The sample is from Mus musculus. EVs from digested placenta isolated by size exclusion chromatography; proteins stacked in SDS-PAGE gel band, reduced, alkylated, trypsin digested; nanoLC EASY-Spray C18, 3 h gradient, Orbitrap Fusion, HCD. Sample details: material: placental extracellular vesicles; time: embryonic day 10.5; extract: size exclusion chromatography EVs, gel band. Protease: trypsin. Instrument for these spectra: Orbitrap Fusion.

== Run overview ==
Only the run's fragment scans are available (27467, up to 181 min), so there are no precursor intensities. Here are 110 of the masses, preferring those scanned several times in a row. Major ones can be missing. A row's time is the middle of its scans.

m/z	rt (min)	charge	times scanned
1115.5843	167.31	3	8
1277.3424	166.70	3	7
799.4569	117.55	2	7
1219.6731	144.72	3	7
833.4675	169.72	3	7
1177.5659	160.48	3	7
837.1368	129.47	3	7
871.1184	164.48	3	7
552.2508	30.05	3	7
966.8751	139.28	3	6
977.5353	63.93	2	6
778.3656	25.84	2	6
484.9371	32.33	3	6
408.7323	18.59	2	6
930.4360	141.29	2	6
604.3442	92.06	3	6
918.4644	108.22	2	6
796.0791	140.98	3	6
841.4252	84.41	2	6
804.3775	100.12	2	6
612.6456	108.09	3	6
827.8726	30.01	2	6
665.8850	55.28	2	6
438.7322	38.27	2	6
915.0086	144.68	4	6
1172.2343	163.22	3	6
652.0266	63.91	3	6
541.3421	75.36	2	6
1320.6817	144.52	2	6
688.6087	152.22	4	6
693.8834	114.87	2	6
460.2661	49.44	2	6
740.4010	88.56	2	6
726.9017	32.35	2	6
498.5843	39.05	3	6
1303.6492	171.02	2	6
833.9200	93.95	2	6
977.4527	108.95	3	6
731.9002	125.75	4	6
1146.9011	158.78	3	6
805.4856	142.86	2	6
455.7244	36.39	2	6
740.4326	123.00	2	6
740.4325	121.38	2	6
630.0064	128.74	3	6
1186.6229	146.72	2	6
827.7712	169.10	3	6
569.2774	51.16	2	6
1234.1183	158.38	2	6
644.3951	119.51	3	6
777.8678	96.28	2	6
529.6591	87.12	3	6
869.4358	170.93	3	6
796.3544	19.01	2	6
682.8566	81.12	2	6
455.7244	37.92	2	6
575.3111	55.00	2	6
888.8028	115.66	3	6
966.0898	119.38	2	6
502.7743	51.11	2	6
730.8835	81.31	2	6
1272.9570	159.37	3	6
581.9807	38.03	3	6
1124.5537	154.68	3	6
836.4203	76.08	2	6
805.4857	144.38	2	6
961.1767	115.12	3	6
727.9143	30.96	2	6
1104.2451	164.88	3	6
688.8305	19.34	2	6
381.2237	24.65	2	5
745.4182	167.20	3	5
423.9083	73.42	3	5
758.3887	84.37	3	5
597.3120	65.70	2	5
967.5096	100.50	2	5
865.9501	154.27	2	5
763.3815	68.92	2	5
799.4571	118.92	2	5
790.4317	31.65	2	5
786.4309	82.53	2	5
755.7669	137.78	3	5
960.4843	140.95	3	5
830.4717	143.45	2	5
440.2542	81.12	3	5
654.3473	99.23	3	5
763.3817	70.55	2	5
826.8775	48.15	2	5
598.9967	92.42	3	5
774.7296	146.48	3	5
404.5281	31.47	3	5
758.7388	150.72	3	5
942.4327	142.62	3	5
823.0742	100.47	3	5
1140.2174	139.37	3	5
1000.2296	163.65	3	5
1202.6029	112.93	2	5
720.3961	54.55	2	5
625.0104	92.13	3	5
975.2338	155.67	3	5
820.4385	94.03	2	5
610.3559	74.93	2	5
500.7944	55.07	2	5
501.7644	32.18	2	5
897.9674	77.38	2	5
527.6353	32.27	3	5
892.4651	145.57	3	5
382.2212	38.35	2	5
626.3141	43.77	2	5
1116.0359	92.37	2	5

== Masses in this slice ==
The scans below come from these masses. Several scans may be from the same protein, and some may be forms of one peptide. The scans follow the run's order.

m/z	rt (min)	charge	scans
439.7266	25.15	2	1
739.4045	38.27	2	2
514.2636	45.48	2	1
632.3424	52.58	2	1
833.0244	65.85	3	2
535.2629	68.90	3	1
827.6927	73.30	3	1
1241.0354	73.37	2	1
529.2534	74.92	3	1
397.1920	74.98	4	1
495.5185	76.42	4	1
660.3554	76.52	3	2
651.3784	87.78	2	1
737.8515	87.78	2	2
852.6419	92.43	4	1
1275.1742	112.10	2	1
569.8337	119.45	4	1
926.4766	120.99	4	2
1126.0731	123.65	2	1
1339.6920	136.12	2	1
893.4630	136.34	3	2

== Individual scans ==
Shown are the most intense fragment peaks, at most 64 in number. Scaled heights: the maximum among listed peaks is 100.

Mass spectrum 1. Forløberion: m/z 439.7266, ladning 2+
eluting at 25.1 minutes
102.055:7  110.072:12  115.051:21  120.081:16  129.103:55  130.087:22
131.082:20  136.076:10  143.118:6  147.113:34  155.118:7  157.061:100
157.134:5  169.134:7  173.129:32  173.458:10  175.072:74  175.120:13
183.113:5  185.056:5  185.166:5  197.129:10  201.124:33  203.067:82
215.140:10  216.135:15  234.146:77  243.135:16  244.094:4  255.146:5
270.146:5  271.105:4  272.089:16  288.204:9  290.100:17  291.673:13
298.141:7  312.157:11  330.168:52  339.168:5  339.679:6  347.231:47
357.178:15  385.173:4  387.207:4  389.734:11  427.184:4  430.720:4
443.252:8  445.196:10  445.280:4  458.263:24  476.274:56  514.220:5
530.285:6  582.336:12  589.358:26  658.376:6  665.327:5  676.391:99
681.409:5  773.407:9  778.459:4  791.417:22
Suggested sequence: SDSLEISK
Confidence: 99%
Other candidates: none close
Matched peaks:
* 102.055 = Imm-E
* 129.103 = y1-H2O
* 130.087 = y1-NH3
* 147.113 = y1
* 173.129 = int. SL-CO
* 175.072 = a2
* 183.113 = int. SL-H2O
* 185.056 = b2-H2O
* 201.124 = int. SL
* 203.067 = b2
* 215.140 = int. LE-CO
* 216.135 = y2-H2O
* 234.146 = y2
* 243.135 = int. LE
* 272.089 = b3-H2O
* 290.100 = b3
* 312.157 = int. SLE-H2O
* 330.168 = int. SLE
* 347.231 = y3
* 385.173 = b4-H2O
* 387.207 = y7-H2O(2+)
* 430.720 = parent-H2O(2+)
* 443.252 = int. SLEI
* 445.196 = int. DSLE
* 458.263 = y4-H2O
* 476.274 = y4
* 514.220 = b5-H2O
* 589.358 = y5
* 658.376 = y6-H2O
* 676.391 = y6
* 773.407 = y7-H2O
* 791.417 = y7

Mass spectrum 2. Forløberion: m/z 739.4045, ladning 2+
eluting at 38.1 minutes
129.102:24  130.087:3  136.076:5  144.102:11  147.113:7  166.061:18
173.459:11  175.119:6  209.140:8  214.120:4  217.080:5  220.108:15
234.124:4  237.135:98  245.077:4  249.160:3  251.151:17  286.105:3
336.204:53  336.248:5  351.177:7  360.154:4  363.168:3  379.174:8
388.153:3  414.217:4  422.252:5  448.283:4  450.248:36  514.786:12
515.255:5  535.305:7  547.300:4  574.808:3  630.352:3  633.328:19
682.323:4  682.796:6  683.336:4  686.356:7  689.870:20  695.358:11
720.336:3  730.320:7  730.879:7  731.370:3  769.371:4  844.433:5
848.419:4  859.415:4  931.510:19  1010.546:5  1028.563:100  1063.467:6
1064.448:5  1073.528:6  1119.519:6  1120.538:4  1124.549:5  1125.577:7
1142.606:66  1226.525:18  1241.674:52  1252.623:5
Suggested sequence: VHVNPPAEVSTSLK
Confidence: 99%
Other candidates: none close
Matched peaks:
* 129.102 = y1-H2O
* 130.087 = y1-NH3
* 147.113 = y1
* 209.140 = a2
* 214.120 = int. VN
* 237.135 = b2
* 336.204 = b3
* 351.177 = int. HVN
* 422.252 = a4
* 450.248 = b4
* 514.786 = y10(2+)
* 535.305 = y5
* 547.300 = b5
* 689.870 = y13(2+)
* 844.433 = b8
* 931.510 = y9
* 1010.546 = y10-H2O
* 1028.563 = y10
* 1125.577 = y11-NH3
* 1142.606 = y11
* 1241.674 = y12

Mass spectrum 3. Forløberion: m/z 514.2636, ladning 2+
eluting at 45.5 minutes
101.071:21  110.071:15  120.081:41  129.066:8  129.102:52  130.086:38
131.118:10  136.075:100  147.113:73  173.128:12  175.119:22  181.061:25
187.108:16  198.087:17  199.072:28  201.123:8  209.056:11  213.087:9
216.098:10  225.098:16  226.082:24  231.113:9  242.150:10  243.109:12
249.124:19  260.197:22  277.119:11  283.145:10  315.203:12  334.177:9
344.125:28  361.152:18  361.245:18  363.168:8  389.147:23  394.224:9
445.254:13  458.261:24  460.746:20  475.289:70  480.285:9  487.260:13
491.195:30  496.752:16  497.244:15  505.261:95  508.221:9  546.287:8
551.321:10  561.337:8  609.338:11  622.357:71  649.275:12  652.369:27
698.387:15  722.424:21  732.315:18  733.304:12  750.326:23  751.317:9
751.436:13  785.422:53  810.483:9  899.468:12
Suggested sequence: QNYFNTIK
Confidence: 99%
Other candidates: none close
Matched peaks:
* 101.071 = a1
* 120.081 = Imm-F
* 129.102 = y1-H2O
* 130.086 = y1-NH3
* 136.075 = Imm-Y
* 147.113 = y1
* 198.087 = int. NT-H2O
* 216.098 = int. NT
* 225.098 = b2-H2O
* 226.082 = b2-NH3
* 243.109 = b2
* 260.197 = y2
* 361.245 = y3
* 363.168 = int. FNT
* 389.147 = b3-NH3
* 458.261 = y4-NH3
* 475.289 = y4
* 505.261 = parent-H2O(2+)
* 622.357 = y5
* 649.275 = b5-H2O
* 750.326 = b6-H2O
* 751.317 = b6-H2O M+1
* 785.422 = y6
* 899.468 = y7

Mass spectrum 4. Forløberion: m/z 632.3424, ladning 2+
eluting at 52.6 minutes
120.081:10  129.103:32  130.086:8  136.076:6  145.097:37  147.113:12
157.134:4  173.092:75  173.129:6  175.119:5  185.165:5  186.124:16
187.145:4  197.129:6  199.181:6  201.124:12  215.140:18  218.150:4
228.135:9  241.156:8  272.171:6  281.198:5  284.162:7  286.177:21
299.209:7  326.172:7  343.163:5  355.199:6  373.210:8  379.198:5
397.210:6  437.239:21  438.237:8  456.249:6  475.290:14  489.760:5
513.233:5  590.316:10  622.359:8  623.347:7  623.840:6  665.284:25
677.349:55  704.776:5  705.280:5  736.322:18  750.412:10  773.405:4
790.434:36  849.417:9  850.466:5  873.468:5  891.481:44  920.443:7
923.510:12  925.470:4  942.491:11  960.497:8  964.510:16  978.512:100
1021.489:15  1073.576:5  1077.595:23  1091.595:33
Suggested sequence: TALSTISDNTIK
Confidence: 99%
Other candidates: none close
Matched peaks:
* 129.103 = y1-H2O
* 130.086 = y1-NH3
* 145.097 = a2
* 147.113 = y1
* 173.092 = b2
* 173.129 = int. LS-CO
* 187.145 = int. TI-CO
* 197.129 = int. TI-H2O
* 201.124 = int. LS
* 215.140 = int. TI
* 286.177 = b3
* 355.199 = b4-H2O
* 373.210 = b4
* 437.239 = y8-H2O(2+)
* 456.249 = b5-H2O
* 475.290 = y4
* 489.760 = y9(2+)
* 590.316 = y5
* 677.349 = y6
* 773.405 = y7-NH3
* 790.434 = y7
* 873.468 = y8-H2O
* 891.481 = y8
* 960.497 = y9-H2O
* 978.512 = y9
* 1091.595 = y10
Probably mixed in: GKLDVQFSGLAK/2 at m/z 631.86, with b2 186.124, y2 218.150, b3 299.209, y6 622.359, y7 750.412, y9 964.510, y10 1077.595

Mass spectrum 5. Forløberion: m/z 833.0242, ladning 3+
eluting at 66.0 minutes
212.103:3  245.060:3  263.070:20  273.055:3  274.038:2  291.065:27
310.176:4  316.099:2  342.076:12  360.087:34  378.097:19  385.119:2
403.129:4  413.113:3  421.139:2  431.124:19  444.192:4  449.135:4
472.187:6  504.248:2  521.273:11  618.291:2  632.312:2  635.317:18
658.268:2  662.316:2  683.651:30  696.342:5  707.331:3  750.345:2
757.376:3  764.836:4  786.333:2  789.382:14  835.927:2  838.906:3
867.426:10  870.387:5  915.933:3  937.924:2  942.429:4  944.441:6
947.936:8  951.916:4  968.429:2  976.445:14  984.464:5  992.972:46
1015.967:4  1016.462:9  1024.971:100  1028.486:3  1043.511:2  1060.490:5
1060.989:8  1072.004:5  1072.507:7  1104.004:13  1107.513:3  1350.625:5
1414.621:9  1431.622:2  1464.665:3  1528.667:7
Suggested sequence: C[+58.0055]ESAPGC[+58.0055]GVWQRPM[+15.9949]IDNPNYK
Confidence: 90%
Other candidates: none close
Matched peaks:
* 212.103 = int. NP
* 263.070 = a2
* 273.055 = b2-H2O
* 291.065 = b2
* 310.176 = y2
* 316.099 = int. PGC[+58.0055]
* 360.087 = b3-H2O
* 378.097 = b3
* 421.139 = a4
* 431.124 = b4-H2O
* 449.135 = b4
* 472.187 = int. PGC[+58.0055]GV
* 504.248 = y4-NH3
* 521.273 = y4
* 618.291 = y5-NH3
* 632.312 = y10(2+)
* 635.317 = y5
* 658.268 = int. PGC[+58.0055]GVW
* 696.342 = y11(2+)
* 707.331 = y18(3+)
* 750.345 = y6
* 757.376 = y12-CH4SO(2+)
* 789.382 = y12(2+)
* 867.426 = y14(2+)
* 915.933 = y15-CH4SO(2+)
* 944.441 = y16-CH4SO(2+)
* 947.936 = y15(2+)
* 976.445 = y16(2+)
* 992.972 = y17-CH4SO(2+)
* 1015.967 = y17-H2O(2+)
* 1016.462 = y17-NH3(2+)
* 1024.971 = y17(2+)
* 1028.486 = y18-CH4SO(2+)
* 1043.511 = y9-CH4SO
* 1060.490 = y18(2+)
* 1060.989 = y18(2+) M+1
* 1072.004 = y19-CH4SO(2+)
* 1072.507 = y19-CH4SO(2+) M+1
* 1104.004 = y19(2+)
* 1107.513 = y9

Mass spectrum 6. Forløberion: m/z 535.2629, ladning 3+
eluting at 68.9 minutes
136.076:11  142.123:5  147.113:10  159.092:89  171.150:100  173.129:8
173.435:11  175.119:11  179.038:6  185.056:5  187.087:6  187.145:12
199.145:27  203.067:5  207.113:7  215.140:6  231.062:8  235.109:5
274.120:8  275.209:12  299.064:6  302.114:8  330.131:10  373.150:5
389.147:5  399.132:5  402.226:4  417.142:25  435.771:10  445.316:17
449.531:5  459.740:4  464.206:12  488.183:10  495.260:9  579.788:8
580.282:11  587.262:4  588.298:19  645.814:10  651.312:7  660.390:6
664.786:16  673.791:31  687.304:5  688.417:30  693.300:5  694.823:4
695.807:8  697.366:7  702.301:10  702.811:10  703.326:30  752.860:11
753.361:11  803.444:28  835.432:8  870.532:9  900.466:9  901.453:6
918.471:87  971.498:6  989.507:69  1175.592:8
Suggested sequence: VVDDWAN[Deamidated]DGWGLKK
Confidence: 99%
Other candidates: none close
Matched peaks:
* 147.113 = y1
* 159.092 = Imm-W
* 171.150 = a2
* 199.145 = b2
* 203.067 = int. DD-CO
* 231.062 = int. DD
* 274.120 = int. DW-CO
* 275.209 = y2
* 302.114 = int. DW
* 330.131 = int. VDD
* 373.150 = int. DWA
* 402.226 = y7(2+)
* 417.142 = int. DDW
* 445.316 = y4
* 459.740 = y8(2+)
* 488.183 = int. DDWA
* 495.260 = y9(2+)
* 579.788 = y10-NH3(2+)
* 580.282 = y10-NH3(2+) M+1
* 588.298 = y10(2+)
* 645.814 = y11(2+)
* 688.417 = y6
* 703.326 = y12(2+)
* 752.860 = y13(2+)
* 753.361 = y13(2+) M+1
* 803.444 = y7
* 900.466 = y8-H2O
* 901.453 = y8-NH3
* 918.471 = y8
* 971.498 = y9-H2O
* 989.507 = y9
* 1175.592 = y10

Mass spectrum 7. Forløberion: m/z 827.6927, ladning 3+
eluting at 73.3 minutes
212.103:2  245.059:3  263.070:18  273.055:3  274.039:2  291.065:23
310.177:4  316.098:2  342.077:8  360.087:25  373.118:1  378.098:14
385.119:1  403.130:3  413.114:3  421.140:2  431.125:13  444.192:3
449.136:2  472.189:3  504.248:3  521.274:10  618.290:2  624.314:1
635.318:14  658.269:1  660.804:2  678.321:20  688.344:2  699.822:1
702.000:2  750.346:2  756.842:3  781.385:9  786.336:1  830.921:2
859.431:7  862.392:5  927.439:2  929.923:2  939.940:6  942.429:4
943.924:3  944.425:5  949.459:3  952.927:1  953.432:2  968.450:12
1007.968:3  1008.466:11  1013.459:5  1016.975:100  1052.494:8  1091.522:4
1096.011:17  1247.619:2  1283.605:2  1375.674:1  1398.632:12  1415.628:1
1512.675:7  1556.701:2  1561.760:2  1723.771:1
Against scan 5, the neutral mass is about 15.99 Da lighter. Recurring here: that scan's b2, b3, b4, y2, y4, y5 and y6. Moved by the same mass, divided by the ion's charge: that scan's y9 to 1091.522, y10(2+) to 624.314, y11(2+) to 688.344, y12(2+) to 781.385, y14(2+) to 859.431.
Suggested sequence: C[+58.0055]ESAPGC[+58.0055]GVWQRPMIDNPNYK
Confidence: 90%
Other candidates: none close
Matched peaks:
* 212.103 = int. NP
* 263.070 = a2
* 273.055 = b2-H2O
* 291.065 = b2
* 310.177 = y2
* 316.098 = int. PGC[+58.0055]
* 360.087 = b3-H2O
* 373.118 = int. PGC[+58.0055]G
* 378.098 = b3
* 421.140 = a4
* 431.125 = b4-H2O
* 449.136 = b4
* 472.189 = int. PGC[+58.0055]GV
* 504.248 = y4-NH3
* 521.274 = y4
* 618.290 = y5-NH3
* 624.314 = y10(2+)
* 635.318 = y5
* 658.269 = int. PGC[+58.0055]GVW
* 688.344 = y11(2+)
* 702.000 = y18(3+)
* 750.346 = y6
* 781.385 = y12(2+)
* 830.921 = y13(2+)
* 859.431 = y14(2+)
* 939.940 = y15(2+)
* 968.450 = y16(2+)
* 1007.968 = y17-H2O(2+)
* 1008.466 = y17-NH3(2+)
* 1016.975 = y17(2+)
* 1052.494 = y18(2+)
* 1091.522 = y9
* 1096.011 = y19(2+)
* 1247.619 = y10
* 1375.674 = y11
* 1561.760 = y12

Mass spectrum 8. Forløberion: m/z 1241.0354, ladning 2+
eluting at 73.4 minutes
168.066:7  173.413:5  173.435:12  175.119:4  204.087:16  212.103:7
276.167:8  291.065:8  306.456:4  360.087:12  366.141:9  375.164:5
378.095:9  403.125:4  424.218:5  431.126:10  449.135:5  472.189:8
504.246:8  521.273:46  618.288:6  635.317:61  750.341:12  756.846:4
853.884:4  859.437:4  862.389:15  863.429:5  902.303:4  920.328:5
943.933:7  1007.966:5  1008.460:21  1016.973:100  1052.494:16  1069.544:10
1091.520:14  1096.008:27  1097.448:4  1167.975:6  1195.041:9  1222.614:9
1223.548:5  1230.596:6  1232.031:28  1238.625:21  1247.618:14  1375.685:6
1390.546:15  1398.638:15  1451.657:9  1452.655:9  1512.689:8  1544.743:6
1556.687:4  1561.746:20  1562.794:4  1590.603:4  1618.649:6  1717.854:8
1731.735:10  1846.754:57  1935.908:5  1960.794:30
Same neutral mass as scan 7, at another charge and at about the same time. Shared peaks include that scan's y9, y10, y11, y12, y14(2+), y17(2+), y18(2+) and y19(2+).
Suggested sequence: C[+58.0055]ESAPGC[+58.0055]GVWQRPMIDNPNYK
Confidence: 90%
Other candidates: none close
Matched peaks:
* 212.103 = int. NP
* 291.065 = b2
* 360.087 = b3-H2O
* 375.164 = int. PNY
* 378.095 = b3
* 424.218 = y3
* 431.126 = b4-H2O
* 449.135 = b4
* 472.189 = int. PGC[+58.0055]GV
* 504.246 = y4-NH3
* 521.273 = y4
* 618.288 = y5-NH3
* 635.317 = y5
* 750.341 = y6
* 859.437 = y14(2+)
* 863.429 = y7
* 902.303 = b9-H2O
* 1007.966 = y17-H2O(2+)
* 1008.460 = y17-NH3(2+)
* 1016.973 = y17(2+)
* 1052.494 = y18(2+)
* 1091.520 = y9
* 1096.008 = y19(2+)
* 1167.975 = b20(2+)
* 1230.596 = y10-NH3
* 1232.031 = parent-H2O(2+)
* 1247.618 = y10
* 1375.685 = y11
* 1390.546 = b12
* 1544.743 = y12-NH3
* 1561.746 = y12
* 1618.649 = b14
* 1717.854 = y14
* 1731.735 = b15
* 1846.754 = b16
* 1935.908 = y16
* 1960.794 = b17

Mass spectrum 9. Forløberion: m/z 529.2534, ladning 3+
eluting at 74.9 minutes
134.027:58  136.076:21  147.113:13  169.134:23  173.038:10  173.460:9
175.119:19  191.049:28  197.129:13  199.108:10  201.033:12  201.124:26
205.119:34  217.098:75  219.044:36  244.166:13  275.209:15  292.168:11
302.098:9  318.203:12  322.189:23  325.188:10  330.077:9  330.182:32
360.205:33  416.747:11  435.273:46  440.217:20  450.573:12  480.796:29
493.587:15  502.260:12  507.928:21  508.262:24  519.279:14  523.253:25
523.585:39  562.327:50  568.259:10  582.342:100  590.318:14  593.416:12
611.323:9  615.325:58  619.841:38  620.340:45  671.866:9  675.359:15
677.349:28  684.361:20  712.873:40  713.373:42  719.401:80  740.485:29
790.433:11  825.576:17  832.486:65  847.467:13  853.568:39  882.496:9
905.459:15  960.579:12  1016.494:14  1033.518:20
Suggested sequence: C[+58.0055]GEDYKLHFIFR
Confidence: 90%
Other candidates: none close
Matched peaks:
* 134.027 = a1
* 136.076 = Imm-Y
* 175.119 = y1
* 191.049 = a2
* 201.033 = b2-H2O
* 219.044 = b2
* 292.168 = int. YK
* 302.098 = int. GED
* 322.189 = y2
* 330.077 = b3-H2O
* 360.205 = y5(2+)
* 416.747 = y6(2+)
* 435.273 = y3
* 480.796 = y7(2+)
* 523.253 = parent-H2O(3+)
* 523.585 = parent-NH3(3+)
* 562.327 = y8(2+)
* 582.342 = y4
* 611.323 = y9-NH3(2+)
* 619.841 = y9(2+)
* 620.340 = y9(2+) M+1
* 675.359 = y10-H2O(2+)
* 684.361 = y10(2+)
* 712.873 = y11(2+)
* 713.373 = y11(2+) M+1
* 719.401 = y5
* 832.486 = y6
* 960.579 = y7

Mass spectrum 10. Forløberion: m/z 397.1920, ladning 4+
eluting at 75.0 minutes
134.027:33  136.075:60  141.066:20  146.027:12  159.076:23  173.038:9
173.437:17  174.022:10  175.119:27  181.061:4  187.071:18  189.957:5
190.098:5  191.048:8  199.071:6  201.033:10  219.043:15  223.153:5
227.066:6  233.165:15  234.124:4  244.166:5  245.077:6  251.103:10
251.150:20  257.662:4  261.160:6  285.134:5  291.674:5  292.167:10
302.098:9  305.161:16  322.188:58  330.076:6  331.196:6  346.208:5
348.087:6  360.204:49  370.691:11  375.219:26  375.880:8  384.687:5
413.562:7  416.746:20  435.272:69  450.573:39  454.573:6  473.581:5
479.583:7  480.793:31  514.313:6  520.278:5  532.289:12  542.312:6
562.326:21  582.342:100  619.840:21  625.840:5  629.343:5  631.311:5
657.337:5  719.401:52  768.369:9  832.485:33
The same neutral mass as scan 9, in a different charge state and at about the same time. Recurring here: scan 9's y4, y5, y5(2+), y6, y6(2+), y7(2+), y8(2+) and y9(2+).
Suggested sequence: C[+58.0055]GEDYKLHFIFR
Confidence: 90%
Other candidates: none close
Matched peaks:
* 134.027 = a1
* 136.075 = Imm-Y
* 159.076 = int. GE-CO
* 175.119 = y1
* 187.071 = int. GE
* 191.048 = a2
* 201.033 = b2-H2O
* 219.043 = b2
* 223.153 = int. LH-CO
* 227.066 = int. ED-H2O
* 233.165 = int. FI-CO
* 245.077 = int. ED
* 251.150 = int. LH
* 261.160 = int. FI
* 285.134 = int. HF
* 291.674 = y4(2+)
* 292.167 = int. YK
* 302.098 = int. GED
* 305.161 = y2-NH3
* 322.188 = y2
* 330.076 = b3-H2O
* 348.087 = b3
* 360.204 = y5(2+)
* 375.219 = y8(3+)
* 413.562 = y9(3+)
* 416.746 = y6(2+)
* 435.272 = y3
* 480.793 = y7(2+)
* 520.278 = int. DYKL
* 542.312 = int. YKLH
* 562.326 = y8(2+)
* 582.342 = y4
* 619.840 = y9(2+)
* 719.401 = y5
* 832.485 = y6

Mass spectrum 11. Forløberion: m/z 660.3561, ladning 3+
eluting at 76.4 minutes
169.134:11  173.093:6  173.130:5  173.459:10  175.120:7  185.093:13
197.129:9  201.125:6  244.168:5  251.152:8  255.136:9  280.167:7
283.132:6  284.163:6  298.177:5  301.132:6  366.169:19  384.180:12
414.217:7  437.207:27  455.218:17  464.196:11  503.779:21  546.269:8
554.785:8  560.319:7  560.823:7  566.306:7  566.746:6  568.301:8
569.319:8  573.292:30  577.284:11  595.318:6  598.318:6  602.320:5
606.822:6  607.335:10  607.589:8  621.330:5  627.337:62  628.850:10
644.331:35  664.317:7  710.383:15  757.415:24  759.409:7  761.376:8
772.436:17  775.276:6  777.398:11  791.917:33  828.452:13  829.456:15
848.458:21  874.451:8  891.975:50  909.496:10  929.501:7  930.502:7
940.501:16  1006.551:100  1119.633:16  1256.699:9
Suggested sequence: VPSIYYHLPHLLQNER
Confidence: 99%
Other candidates: none close
Matched peaks:
* 169.134 = a2
* 173.130 = int. SI-CO
* 175.120 = y1
* 185.093 = int. PS
* 197.129 = b2
* 201.125 = int. SI
* 251.152 = int. HL
* 280.167 = int. PSI-H2O
* 284.163 = b3
* 298.177 = int. PSI
* 301.132 = int. YH
* 414.217 = int. YHL
* 464.196 = int. YYH
* 503.779 = y8(2+)
* 546.269 = y4
* 577.284 = int. IYYH
* 595.318 = b10-H2O(2+)
* 627.337 = y15(3+)
* 628.850 = y10(2+)
* 710.383 = y11(2+)
* 761.376 = int. PSIYYH
* 772.436 = y6
* 791.917 = y12(2+)
* 829.456 = b14-H2O(2+)
* 848.458 = y13(2+)
* 891.975 = y14(2+)
* 909.496 = y7
* 940.501 = y15(2+)
* 1006.551 = y8
* 1119.633 = y9
* 1256.699 = y10

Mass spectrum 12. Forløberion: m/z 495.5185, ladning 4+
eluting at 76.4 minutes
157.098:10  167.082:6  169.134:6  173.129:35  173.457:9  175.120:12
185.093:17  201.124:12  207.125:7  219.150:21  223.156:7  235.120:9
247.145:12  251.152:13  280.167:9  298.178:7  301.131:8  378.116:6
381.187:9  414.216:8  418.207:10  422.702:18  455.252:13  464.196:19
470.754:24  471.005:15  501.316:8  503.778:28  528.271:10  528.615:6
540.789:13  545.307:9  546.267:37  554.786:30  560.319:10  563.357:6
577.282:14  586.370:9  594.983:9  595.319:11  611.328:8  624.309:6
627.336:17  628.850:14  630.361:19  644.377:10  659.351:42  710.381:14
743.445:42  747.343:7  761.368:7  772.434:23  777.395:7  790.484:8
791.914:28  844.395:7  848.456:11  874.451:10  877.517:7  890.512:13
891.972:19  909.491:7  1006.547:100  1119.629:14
The same neutral mass as scan 11, at another charge and at about the same time. Recurring here: that scan's y8(2+), y9, y10(2+), y11(2+), y12(2+), y13(2+), y14(2+) and y15(3+).
Suggested sequence: VPSIYYHLPHLLQNER
Confidence: 99%
Other candidates: none close
Matched peaks:
* 157.098 = int. PS-CO
* 167.082 = int. PS-H2O
* 169.134 = a2
* 173.129 = int. SI-CO
* 175.120 = y1
* 185.093 = int. PS
* 201.124 = int. SI
* 207.125 = int. PH-CO
* 223.156 = int. HL-CO
* 235.120 = int. PH
* 251.152 = int. HL
* 280.167 = int. PSI-H2O
* 298.178 = int. PSI
* 301.131 = int. YH
* 414.216 = int. YHL
* 418.207 = y3
* 455.252 = y7(2+)
* 464.196 = int. YYH
* 470.754 = y15(4+)
* 471.005 = y15(4+) M+1
* 503.778 = y8(2+)
* 546.267 = y4
* 577.282 = int. IYYH
* 594.983 = y14(3+)
* 595.319 = b10-H2O(2+)
* 624.309 = int. PSIYY
* 627.336 = y15(3+)
* 628.850 = y10(2+)
* 659.351 = y5
* 710.381 = y11(2+)
* 761.368 = int. PSIYYH
* 772.434 = y6
* 791.914 = y12(2+)
* 848.456 = y13(2+)
* 891.972 = y14(2+)
* 909.491 = y7
* 1006.547 = y8
* 1119.629 = y9

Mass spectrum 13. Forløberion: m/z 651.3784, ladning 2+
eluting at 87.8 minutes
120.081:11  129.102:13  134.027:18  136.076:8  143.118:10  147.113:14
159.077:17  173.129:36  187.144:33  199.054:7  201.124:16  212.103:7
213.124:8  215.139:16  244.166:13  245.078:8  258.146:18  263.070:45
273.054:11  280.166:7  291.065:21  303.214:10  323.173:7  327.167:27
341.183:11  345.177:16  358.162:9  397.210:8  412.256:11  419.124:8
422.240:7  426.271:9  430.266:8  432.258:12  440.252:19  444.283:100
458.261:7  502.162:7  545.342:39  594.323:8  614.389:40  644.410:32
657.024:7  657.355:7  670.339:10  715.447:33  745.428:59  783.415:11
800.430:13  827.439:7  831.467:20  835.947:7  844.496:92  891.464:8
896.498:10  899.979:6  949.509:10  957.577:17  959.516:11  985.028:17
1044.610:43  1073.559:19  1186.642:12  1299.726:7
Suggested sequence: TGVSIVMGIPTVK
Confidence: 99%
Other candidates: none close
Matched peaks:
* 129.102 = y1-H2O
* 147.113 = y1
* 159.077 = b2
* 173.129 = int. SI-CO
* 201.124 = int. SI
* 258.146 = b3
* 327.167 = b4-H2O
* 345.177 = b4
* 426.271 = y4-H2O
* 430.266 = a5
* 440.252 = b5-H2O
* 444.283 = y4
* 458.261 = b5
* 614.389 = y6
* 745.428 = y7
* 844.496 = y8
* 957.577 = y9
* 1044.610 = y10

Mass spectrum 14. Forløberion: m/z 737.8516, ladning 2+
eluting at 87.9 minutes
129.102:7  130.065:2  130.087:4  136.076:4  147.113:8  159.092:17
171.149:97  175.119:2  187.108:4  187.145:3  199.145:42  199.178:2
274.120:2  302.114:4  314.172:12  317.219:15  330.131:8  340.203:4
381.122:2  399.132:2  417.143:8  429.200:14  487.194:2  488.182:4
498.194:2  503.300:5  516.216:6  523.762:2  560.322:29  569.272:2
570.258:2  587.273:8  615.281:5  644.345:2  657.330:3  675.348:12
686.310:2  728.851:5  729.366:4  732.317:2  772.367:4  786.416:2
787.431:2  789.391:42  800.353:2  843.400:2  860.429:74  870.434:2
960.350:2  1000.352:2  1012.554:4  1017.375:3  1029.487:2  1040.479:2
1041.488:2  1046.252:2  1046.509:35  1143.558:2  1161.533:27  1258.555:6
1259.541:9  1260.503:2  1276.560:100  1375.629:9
Relative to scan 6, this peptide measures about 129.08 Da lighter. The peaks in common include scan 6's b2 and y1. Shifted by that mass, divided by the ion's charge: that scan's y8 to 789.391 (y7 here), y9 to 860.429 (y8 here), y10 to 1046.509 (y9 here), y10(2+) to 523.762 (y9(2+) here).
Suggested sequence: VVDDWANDGWGLK
Confidence: 99%
Other candidates: none close
Matched peaks:
* 129.102 = y1-H2O
* 130.087 = y1-NH3
* 147.113 = y1
* 159.092 = Imm-W
* 171.149 = a2
* 199.145 = b2
* 274.120 = int. DW-CO
* 302.114 = int. DW
* 314.172 = b3
* 317.219 = y3
* 330.131 = int. VDD
* 417.143 = int. DDW
* 429.200 = b4
* 487.194 = int. DWAN
* 488.182 = int. DDWA
* 503.300 = y4
* 516.216 = int. VDDW
* 523.762 = y9(2+)
* 560.322 = y5
* 615.281 = b5
* 657.330 = y6-H2O
* 675.348 = y6
* 686.310 = b6
* 728.851 = parent-H2O(2+)
* 772.367 = y7-NH3
* 789.391 = y7
* 800.353 = b7
* 843.400 = y8-NH3
* 860.429 = y8
* 1029.487 = y9-NH3
* 1046.509 = y9
* 1161.533 = y10
* 1258.555 = y11-H2O
* 1259.541 = y11-NH3
* 1276.560 = y11
* 1375.629 = y12

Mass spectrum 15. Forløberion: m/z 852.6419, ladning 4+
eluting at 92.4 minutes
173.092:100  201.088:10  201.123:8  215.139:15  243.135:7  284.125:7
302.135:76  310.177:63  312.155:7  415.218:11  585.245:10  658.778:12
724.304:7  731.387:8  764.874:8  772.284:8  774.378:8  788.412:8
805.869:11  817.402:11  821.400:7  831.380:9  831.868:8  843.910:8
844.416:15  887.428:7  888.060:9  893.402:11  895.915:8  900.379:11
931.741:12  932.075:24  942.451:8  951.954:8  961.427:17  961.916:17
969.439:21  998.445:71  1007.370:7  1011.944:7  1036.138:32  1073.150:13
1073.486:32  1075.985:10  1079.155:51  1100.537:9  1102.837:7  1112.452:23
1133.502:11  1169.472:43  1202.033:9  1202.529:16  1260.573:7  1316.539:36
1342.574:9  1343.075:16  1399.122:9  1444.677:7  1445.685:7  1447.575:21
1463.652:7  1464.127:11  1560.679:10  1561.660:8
Suggested sequence: TAELSLDQFHDKTPYTIMFGPDKC[+58.0055]GEDYK
Confidence: 90%
Other candidates: none close
Matched peaks:
* 173.092 = b2
* 201.088 = int. AE
* 201.123 = int. LS
* 215.139 = int. TI
* 243.135 = int. EL
* 284.125 = b3-H2O
* 302.135 = b3
* 310.177 = y2
* 415.218 = b4
* 585.245 = y10(2+)
* 658.778 = y11(2+)
* 724.304 = y12(2+)
* 772.284 = y6
* 831.380 = y14(2+)
* 831.868 = y14(2+) M+1
* 893.402 = y22(3+)
* 900.379 = y7
* 931.741 = y23(3+)
* 932.075 = y23(3+) M+1
* 961.427 = y16(2+)
* 961.916 = y16(2+) M+1
* 969.439 = y24(3+)
* 998.445 = y25(3+)
* 1011.944 = y17(2+)
* 1036.138 = y26(3+)
* 1075.985 = y18(2+)
* 1079.155 = y27(3+)
* 1102.837 = y28(3+)
* 1112.452 = y9
* 1133.502 = y19(2+)
* 1169.472 = y10
* 1202.033 = y20(2+)
* 1202.529 = y20(2+) M+1
* 1316.539 = y11
* 1399.122 = b24(2+)
* 1444.677 = y24-H2O(2+)
* 1447.575 = y12
* 1560.679 = y13
* 1561.660 = y13 M+1

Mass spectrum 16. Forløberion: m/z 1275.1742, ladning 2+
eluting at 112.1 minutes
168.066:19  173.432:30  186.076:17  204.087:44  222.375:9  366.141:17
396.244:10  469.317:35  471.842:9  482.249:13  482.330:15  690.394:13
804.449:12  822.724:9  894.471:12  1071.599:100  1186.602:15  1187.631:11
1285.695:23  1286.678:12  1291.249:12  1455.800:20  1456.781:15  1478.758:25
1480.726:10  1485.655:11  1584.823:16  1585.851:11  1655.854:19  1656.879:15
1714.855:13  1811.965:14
Suggested sequence: IGKFEYGVAEGIVDPGLNPISAFR
Confidence: 90%
Other candidates: none close
Matched peaks:
* 690.394 = y6
* 804.449 = y7
* 894.471 = b8
* 1071.599 = y10
* 1186.602 = y11
* 1285.695 = y12
* 1286.678 = y12 M+1
* 1455.800 = y14
* 1456.781 = y14 M+1
* 1478.758 = b14
* 1584.823 = y15
* 1585.851 = y15 M+1
* 1655.854 = y16
* 1656.879 = y16 M+1
* 1811.965 = y18

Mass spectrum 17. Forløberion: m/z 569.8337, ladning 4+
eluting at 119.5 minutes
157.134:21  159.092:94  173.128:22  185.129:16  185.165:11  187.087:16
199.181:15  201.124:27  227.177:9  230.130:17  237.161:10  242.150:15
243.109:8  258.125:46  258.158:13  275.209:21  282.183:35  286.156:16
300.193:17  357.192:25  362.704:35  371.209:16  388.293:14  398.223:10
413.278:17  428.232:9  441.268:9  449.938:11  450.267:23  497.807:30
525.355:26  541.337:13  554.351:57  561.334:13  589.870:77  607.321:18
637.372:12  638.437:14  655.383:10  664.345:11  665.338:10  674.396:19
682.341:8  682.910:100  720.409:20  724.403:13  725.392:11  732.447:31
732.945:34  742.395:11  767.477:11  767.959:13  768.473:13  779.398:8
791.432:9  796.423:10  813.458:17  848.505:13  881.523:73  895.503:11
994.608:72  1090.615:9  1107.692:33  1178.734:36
Suggested sequence: LSVIQNSAVWAILNEIHIKK
Confidence: 99%
Other candidates: none close
Matched peaks:
* 157.134 = int. AI-CO
* 159.092 = Imm-W
* 173.128 = a2
* 185.129 = int. AI
* 199.181 = int. IL-CO
* 201.124 = b2
* 227.177 = int. IL
* 230.130 = int. WA-CO
* 242.150 = int. IQ
* 243.109 = int. QN
* 258.125 = int. WA
* 258.158 = int. VW-CO
* 275.209 = y2
* 282.183 = b3-H2O
* 286.156 = int. VW
* 300.193 = b3
* 357.192 = int. AVW
* 371.209 = int. WAI
* 388.293 = y3
* 413.278 = b4
* 428.232 = int. AVWA
* 441.268 = y7(2+)
* 497.807 = y8(2+)
* 525.355 = y4
* 541.337 = b5
* 554.351 = y9(2+)
* 589.870 = y10(2+)
* 637.372 = b6-H2O
* 638.437 = y5
* 655.383 = b6
* 674.396 = y11-NH3(2+)
* 682.910 = y11(2+)
* 724.403 = b7-H2O
* 725.392 = b7-NH3
* 732.447 = y12(2+)
* 732.945 = y12(2+) M+1
* 767.477 = y6
* 767.959 = y13(2+)
* 768.473 = y13(2+) M+1
* 796.423 = b8-NH3
* 813.458 = b8
* 881.523 = y7
* 994.608 = y8
* 1107.692 = y9
* 1178.734 = y10

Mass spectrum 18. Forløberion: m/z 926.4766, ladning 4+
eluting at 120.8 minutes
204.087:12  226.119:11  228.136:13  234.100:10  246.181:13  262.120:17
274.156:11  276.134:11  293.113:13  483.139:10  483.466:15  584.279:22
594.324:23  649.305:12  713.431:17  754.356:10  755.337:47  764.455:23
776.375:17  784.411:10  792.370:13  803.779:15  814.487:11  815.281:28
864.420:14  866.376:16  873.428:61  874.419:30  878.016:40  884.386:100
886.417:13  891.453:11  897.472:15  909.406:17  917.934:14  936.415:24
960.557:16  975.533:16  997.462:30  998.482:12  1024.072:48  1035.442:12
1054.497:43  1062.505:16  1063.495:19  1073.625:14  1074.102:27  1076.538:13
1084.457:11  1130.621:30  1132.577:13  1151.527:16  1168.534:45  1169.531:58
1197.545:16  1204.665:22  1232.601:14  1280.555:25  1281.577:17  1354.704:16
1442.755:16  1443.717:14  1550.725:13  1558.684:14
Suggested sequence: LNKPFLFDTKPLIVQYEVNFQNGIEC[+58.0055]GGAYVK
Confidence: 90%
Other candidates: none close
Matched peaks:
* 228.136 = b2
* 246.181 = y2
* 262.120 = int. NF
* 276.134 = int. FQ
* 293.113 = int. YE
* 594.324 = y6
* 713.431 = b6
* 755.337 = y7
* 764.455 = b13(2+)
* 866.376 = y8-H2O
* 878.016 = b15(2+)
* 884.386 = y8
* 975.533 = b8
* 997.462 = y9
* 998.482 = y9 M+1
* 1024.072 = b17(2+)
* 1054.497 = y10
* 1073.625 = b18(2+)
* 1130.621 = b19(2+)
* 1151.527 = y11-NH3
* 1168.534 = y11
* 1169.531 = y11 M+1
* 1204.665 = b10

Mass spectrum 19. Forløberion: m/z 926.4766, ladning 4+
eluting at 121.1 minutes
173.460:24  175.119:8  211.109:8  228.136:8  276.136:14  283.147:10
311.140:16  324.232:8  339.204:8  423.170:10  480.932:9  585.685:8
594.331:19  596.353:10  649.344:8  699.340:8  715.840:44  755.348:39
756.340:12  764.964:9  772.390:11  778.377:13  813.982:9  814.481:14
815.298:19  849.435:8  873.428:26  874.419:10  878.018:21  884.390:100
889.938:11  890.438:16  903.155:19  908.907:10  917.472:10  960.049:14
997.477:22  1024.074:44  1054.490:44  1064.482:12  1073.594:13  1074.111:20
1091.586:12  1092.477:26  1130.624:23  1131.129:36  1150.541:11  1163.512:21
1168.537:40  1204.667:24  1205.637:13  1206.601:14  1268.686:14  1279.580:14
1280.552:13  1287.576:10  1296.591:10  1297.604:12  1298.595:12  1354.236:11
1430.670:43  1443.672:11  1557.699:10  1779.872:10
The same precursor as scan 18 and at about the same time. Shared peaks include scan 18's b17(2+), b19(2+), y6, y7, y8, y9, y10 and y11.
Suggested sequence: LNKPFLFDTKPLIVQYEVNFQNGIEC[+58.0055]GGAYVK
Confidence: 90%
Other candidates: none close
Matched peaks:
* 211.109 = b2-NH3
* 228.136 = b2
* 276.136 = int. FQ
* 324.232 = int. PLI
* 339.204 = b3-NH3
* 585.685 = b15(3+)
* 594.331 = y6
* 755.348 = y7
* 756.340 = y7 M+1
* 813.982 = b14(2+)
* 814.481 = b14(2+) M+1
* 878.018 = b15(2+)
* 884.390 = y8
* 997.477 = y9
* 1024.074 = b17(2+)
* 1054.490 = y10
* 1073.594 = b18(2+)
* 1074.111 = b18(2+) M+1
* 1130.624 = b19(2+)
* 1131.129 = b19(2+) M+1
* 1150.541 = y11-H2O
* 1168.537 = y11
* 1204.667 = b10
* 1279.580 = y12-NH3
* 1296.591 = y12
* 1297.604 = y12 M+1
* 1298.595 = y12 M+2
* 1443.672 = y13
* 1557.699 = y14

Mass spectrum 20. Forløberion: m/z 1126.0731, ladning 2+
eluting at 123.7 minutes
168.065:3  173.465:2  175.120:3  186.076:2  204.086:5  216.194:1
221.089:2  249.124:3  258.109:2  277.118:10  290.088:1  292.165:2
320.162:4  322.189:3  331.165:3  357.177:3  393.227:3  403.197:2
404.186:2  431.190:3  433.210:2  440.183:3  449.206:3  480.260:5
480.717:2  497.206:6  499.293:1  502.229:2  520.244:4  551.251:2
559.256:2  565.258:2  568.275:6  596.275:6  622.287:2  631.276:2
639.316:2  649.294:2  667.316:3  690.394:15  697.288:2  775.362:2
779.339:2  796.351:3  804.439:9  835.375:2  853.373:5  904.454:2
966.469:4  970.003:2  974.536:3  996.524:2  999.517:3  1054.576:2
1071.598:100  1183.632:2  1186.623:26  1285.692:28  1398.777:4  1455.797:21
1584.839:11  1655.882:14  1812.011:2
Compared with scan 16, the neutral mass is about 298.20 Da lighter. Shared peaks include that scan's y6, y7, y10, y11, y12, y14, y15 and y16. Moved by the same mass: that scan's b8 to 596.275 (b5 here).
Suggested sequence: FEYGVAEGIVDPGLNPISAFR
Confidence: 99%
Other candidates: none close
Matched peaks:
* 175.120 = y1
* 221.089 = int. YG
* 249.124 = a2
* 258.109 = int. AEG
* 277.118 = b2
* 320.162 = int. YGV
* 322.189 = y2
* 357.177 = int. GVAE
* 393.227 = y3
* 440.183 = b3
* 449.206 = int. EYGV
* 480.260 = y4
* 497.206 = b4
* 568.275 = a5
* 596.275 = b5
* 639.316 = a6
* 649.294 = b6-H2O
* 667.316 = b6
* 690.394 = y6
* 796.351 = b7
* 804.439 = y7
* 835.375 = b8-H2O
* 853.373 = b8
* 966.469 = b9
* 974.536 = y9
* 1054.576 = y10-NH3
* 1071.598 = y10
* 1186.623 = y11
* 1285.692 = y12
* 1398.777 = y13
* 1455.797 = y14
* 1584.839 = y15
* 1655.882 = y16

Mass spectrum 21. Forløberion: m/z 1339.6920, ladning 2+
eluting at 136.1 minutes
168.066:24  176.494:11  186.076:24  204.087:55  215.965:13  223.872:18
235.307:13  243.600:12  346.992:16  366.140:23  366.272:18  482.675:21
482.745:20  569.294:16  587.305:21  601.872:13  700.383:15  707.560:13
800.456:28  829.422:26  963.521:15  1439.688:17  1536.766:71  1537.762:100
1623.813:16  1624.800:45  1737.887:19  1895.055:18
Suggested sequence: EISSGLLEIISPPESYYPDLTNLK
Confidence: 90%
Other candidates: none close
Matched peaks:
* 569.294 = b6-H2O
* 587.305 = b6
* 700.383 = b7
* 800.456 = y7
* 829.422 = b8
* 963.521 = y8
* 1439.688 = y12
* 1536.766 = y13
* 1537.762 = y13 M+1
* 1623.813 = y14

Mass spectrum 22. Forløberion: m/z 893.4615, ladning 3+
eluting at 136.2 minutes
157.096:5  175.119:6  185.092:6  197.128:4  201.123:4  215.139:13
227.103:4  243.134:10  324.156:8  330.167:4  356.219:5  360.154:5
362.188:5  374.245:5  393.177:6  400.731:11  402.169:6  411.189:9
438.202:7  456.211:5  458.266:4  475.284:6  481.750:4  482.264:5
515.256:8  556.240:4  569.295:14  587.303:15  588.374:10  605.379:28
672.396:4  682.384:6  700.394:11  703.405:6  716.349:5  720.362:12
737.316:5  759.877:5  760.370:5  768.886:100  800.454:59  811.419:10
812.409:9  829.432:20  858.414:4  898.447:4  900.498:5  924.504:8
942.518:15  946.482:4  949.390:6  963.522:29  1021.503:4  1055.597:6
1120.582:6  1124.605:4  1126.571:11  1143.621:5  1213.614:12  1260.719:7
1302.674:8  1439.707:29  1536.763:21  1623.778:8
The same neutral mass as scan 21, in a different charge state and at about the same time. The peaks in common include that scan's b6, b7, b8, y7, y8, y12 and y13.
Suggested sequence: EISSGLLEIISPPESYYPDLTNLK
Confidence: 99%
Other candidates: none close
Matched peaks:
* 157.096 = int. SP-CO
* 185.092 = int. SP
* 201.123 = int. IS
* 215.139 = a2
* 227.103 = int. PE
* 243.134 = b2
* 324.156 = int. PPE
* 330.167 = b3
* 356.219 = int. LLE
* 374.245 = y3
* 400.731 = y7(2+)
* 411.189 = int. SPPE
* 456.211 = b5-H2O
* 458.266 = y4-NH3
* 475.284 = y4
* 482.264 = y8(2+)
* 569.295 = b6-H2O
* 587.303 = b6
* 588.374 = y5
* 672.396 = a7
* 682.384 = b7-H2O
* 700.394 = b7
* 703.405 = y6
* 720.362 = y12(2+)
* 737.316 = int. PPESYY
* 759.877 = y13-H2O(2+)
* 760.370 = y13-NH3(2+)
* 768.886 = y13(2+)
* 800.454 = y7
* 811.419 = b8-H2O
* 812.409 = y14(2+)
* 829.432 = b8
* 924.504 = b9-H2O
* 942.518 = b9
* 946.482 = y8-NH3
* 963.522 = y8
* 1055.597 = b10
* 1124.605 = b11-H2O
* 1126.571 = y9
* 1213.614 = y10
* 1439.707 = y12
* 1536.763 = y13
* 1623.778 = y14

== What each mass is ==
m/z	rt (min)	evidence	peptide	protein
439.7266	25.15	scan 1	SDSLEISK	Mgat4a
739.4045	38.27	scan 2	VHVNPPAEVSTSLK	Mgat4a
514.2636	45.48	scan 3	QNYFNTIK	Mgat4a
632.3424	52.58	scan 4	TALSTISDNTIK	Mgat4a
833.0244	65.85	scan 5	C[+58.0055]ESAPGC[+58.0055]GVWQRPM[+15.9949]IDNPNYK	Canx
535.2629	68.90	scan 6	VVDDWAN[Deamidated]DGWGLKK	Canx
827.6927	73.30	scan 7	C[+58.0055]ESAPGC[+58.0055]GVWQRPMIDNPNYK	Canx
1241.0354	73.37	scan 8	C[+58.0055]ESAPGC[+58.0055]GVWQRPMIDNPNYK	Canx
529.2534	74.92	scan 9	C[+58.0055]GEDYKLHFIFR	Canx
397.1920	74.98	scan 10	C[+58.0055]GEDYKLHFIFR	Canx
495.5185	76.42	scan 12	VPSIYYHLPHLLQNER	Mgat4a
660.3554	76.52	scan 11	VPSIYYHLPHLLQNER	Mgat4a
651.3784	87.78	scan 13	TGVSIVMGIPTVK	Mgat4a
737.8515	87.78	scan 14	VVDDWANDGWGLK	Canx
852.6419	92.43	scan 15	TAELSLDQFHDKTPYTIMFGPDKC[+58.0055]GEDYK	Canx
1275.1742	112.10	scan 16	IGKFEYGVAEGIVDPGLNPISAFR	Mgat4a
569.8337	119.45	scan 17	LSVIQNSAVWAILNEIHIKK	Mgat4a
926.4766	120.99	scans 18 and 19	LNKPFLFDTKPLIVQYEVNFQNGIEC[+58.0055]GGAYVK	Canx
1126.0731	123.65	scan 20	FEYGVAEGIVDPGLNPISAFR	Mgat4a
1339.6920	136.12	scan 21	EISSGLLEIISPPESYYPDLTNLK	Mgat4a
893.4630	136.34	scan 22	EISSGLLEIISPPESYYPDLTNLK	Mgat4a

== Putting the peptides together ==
- Scans 1, 2, 3, 4, 11, 12, 13, 16, 17, 20, 21 and 22: 10 peptides of Alpha-1,3-mannosyl-glycoprotein 4-beta-N-acetylglucosaminyltransferase A (Mgat4a, Q812G0). These scans cover residues 81-92, 105-120, 133-145, 199-222, 267-274, 388-401, 468-475 and 489-532 of its 535 residues.
- Scans 5, 6, 7, 8, 9, 10, 14, 15, 18 and 19: 6 peptides of Calnexin (Canx, P35564). These scans cover residues 136-167, 172-206, 361-381 and 447-460 of its 591 residues.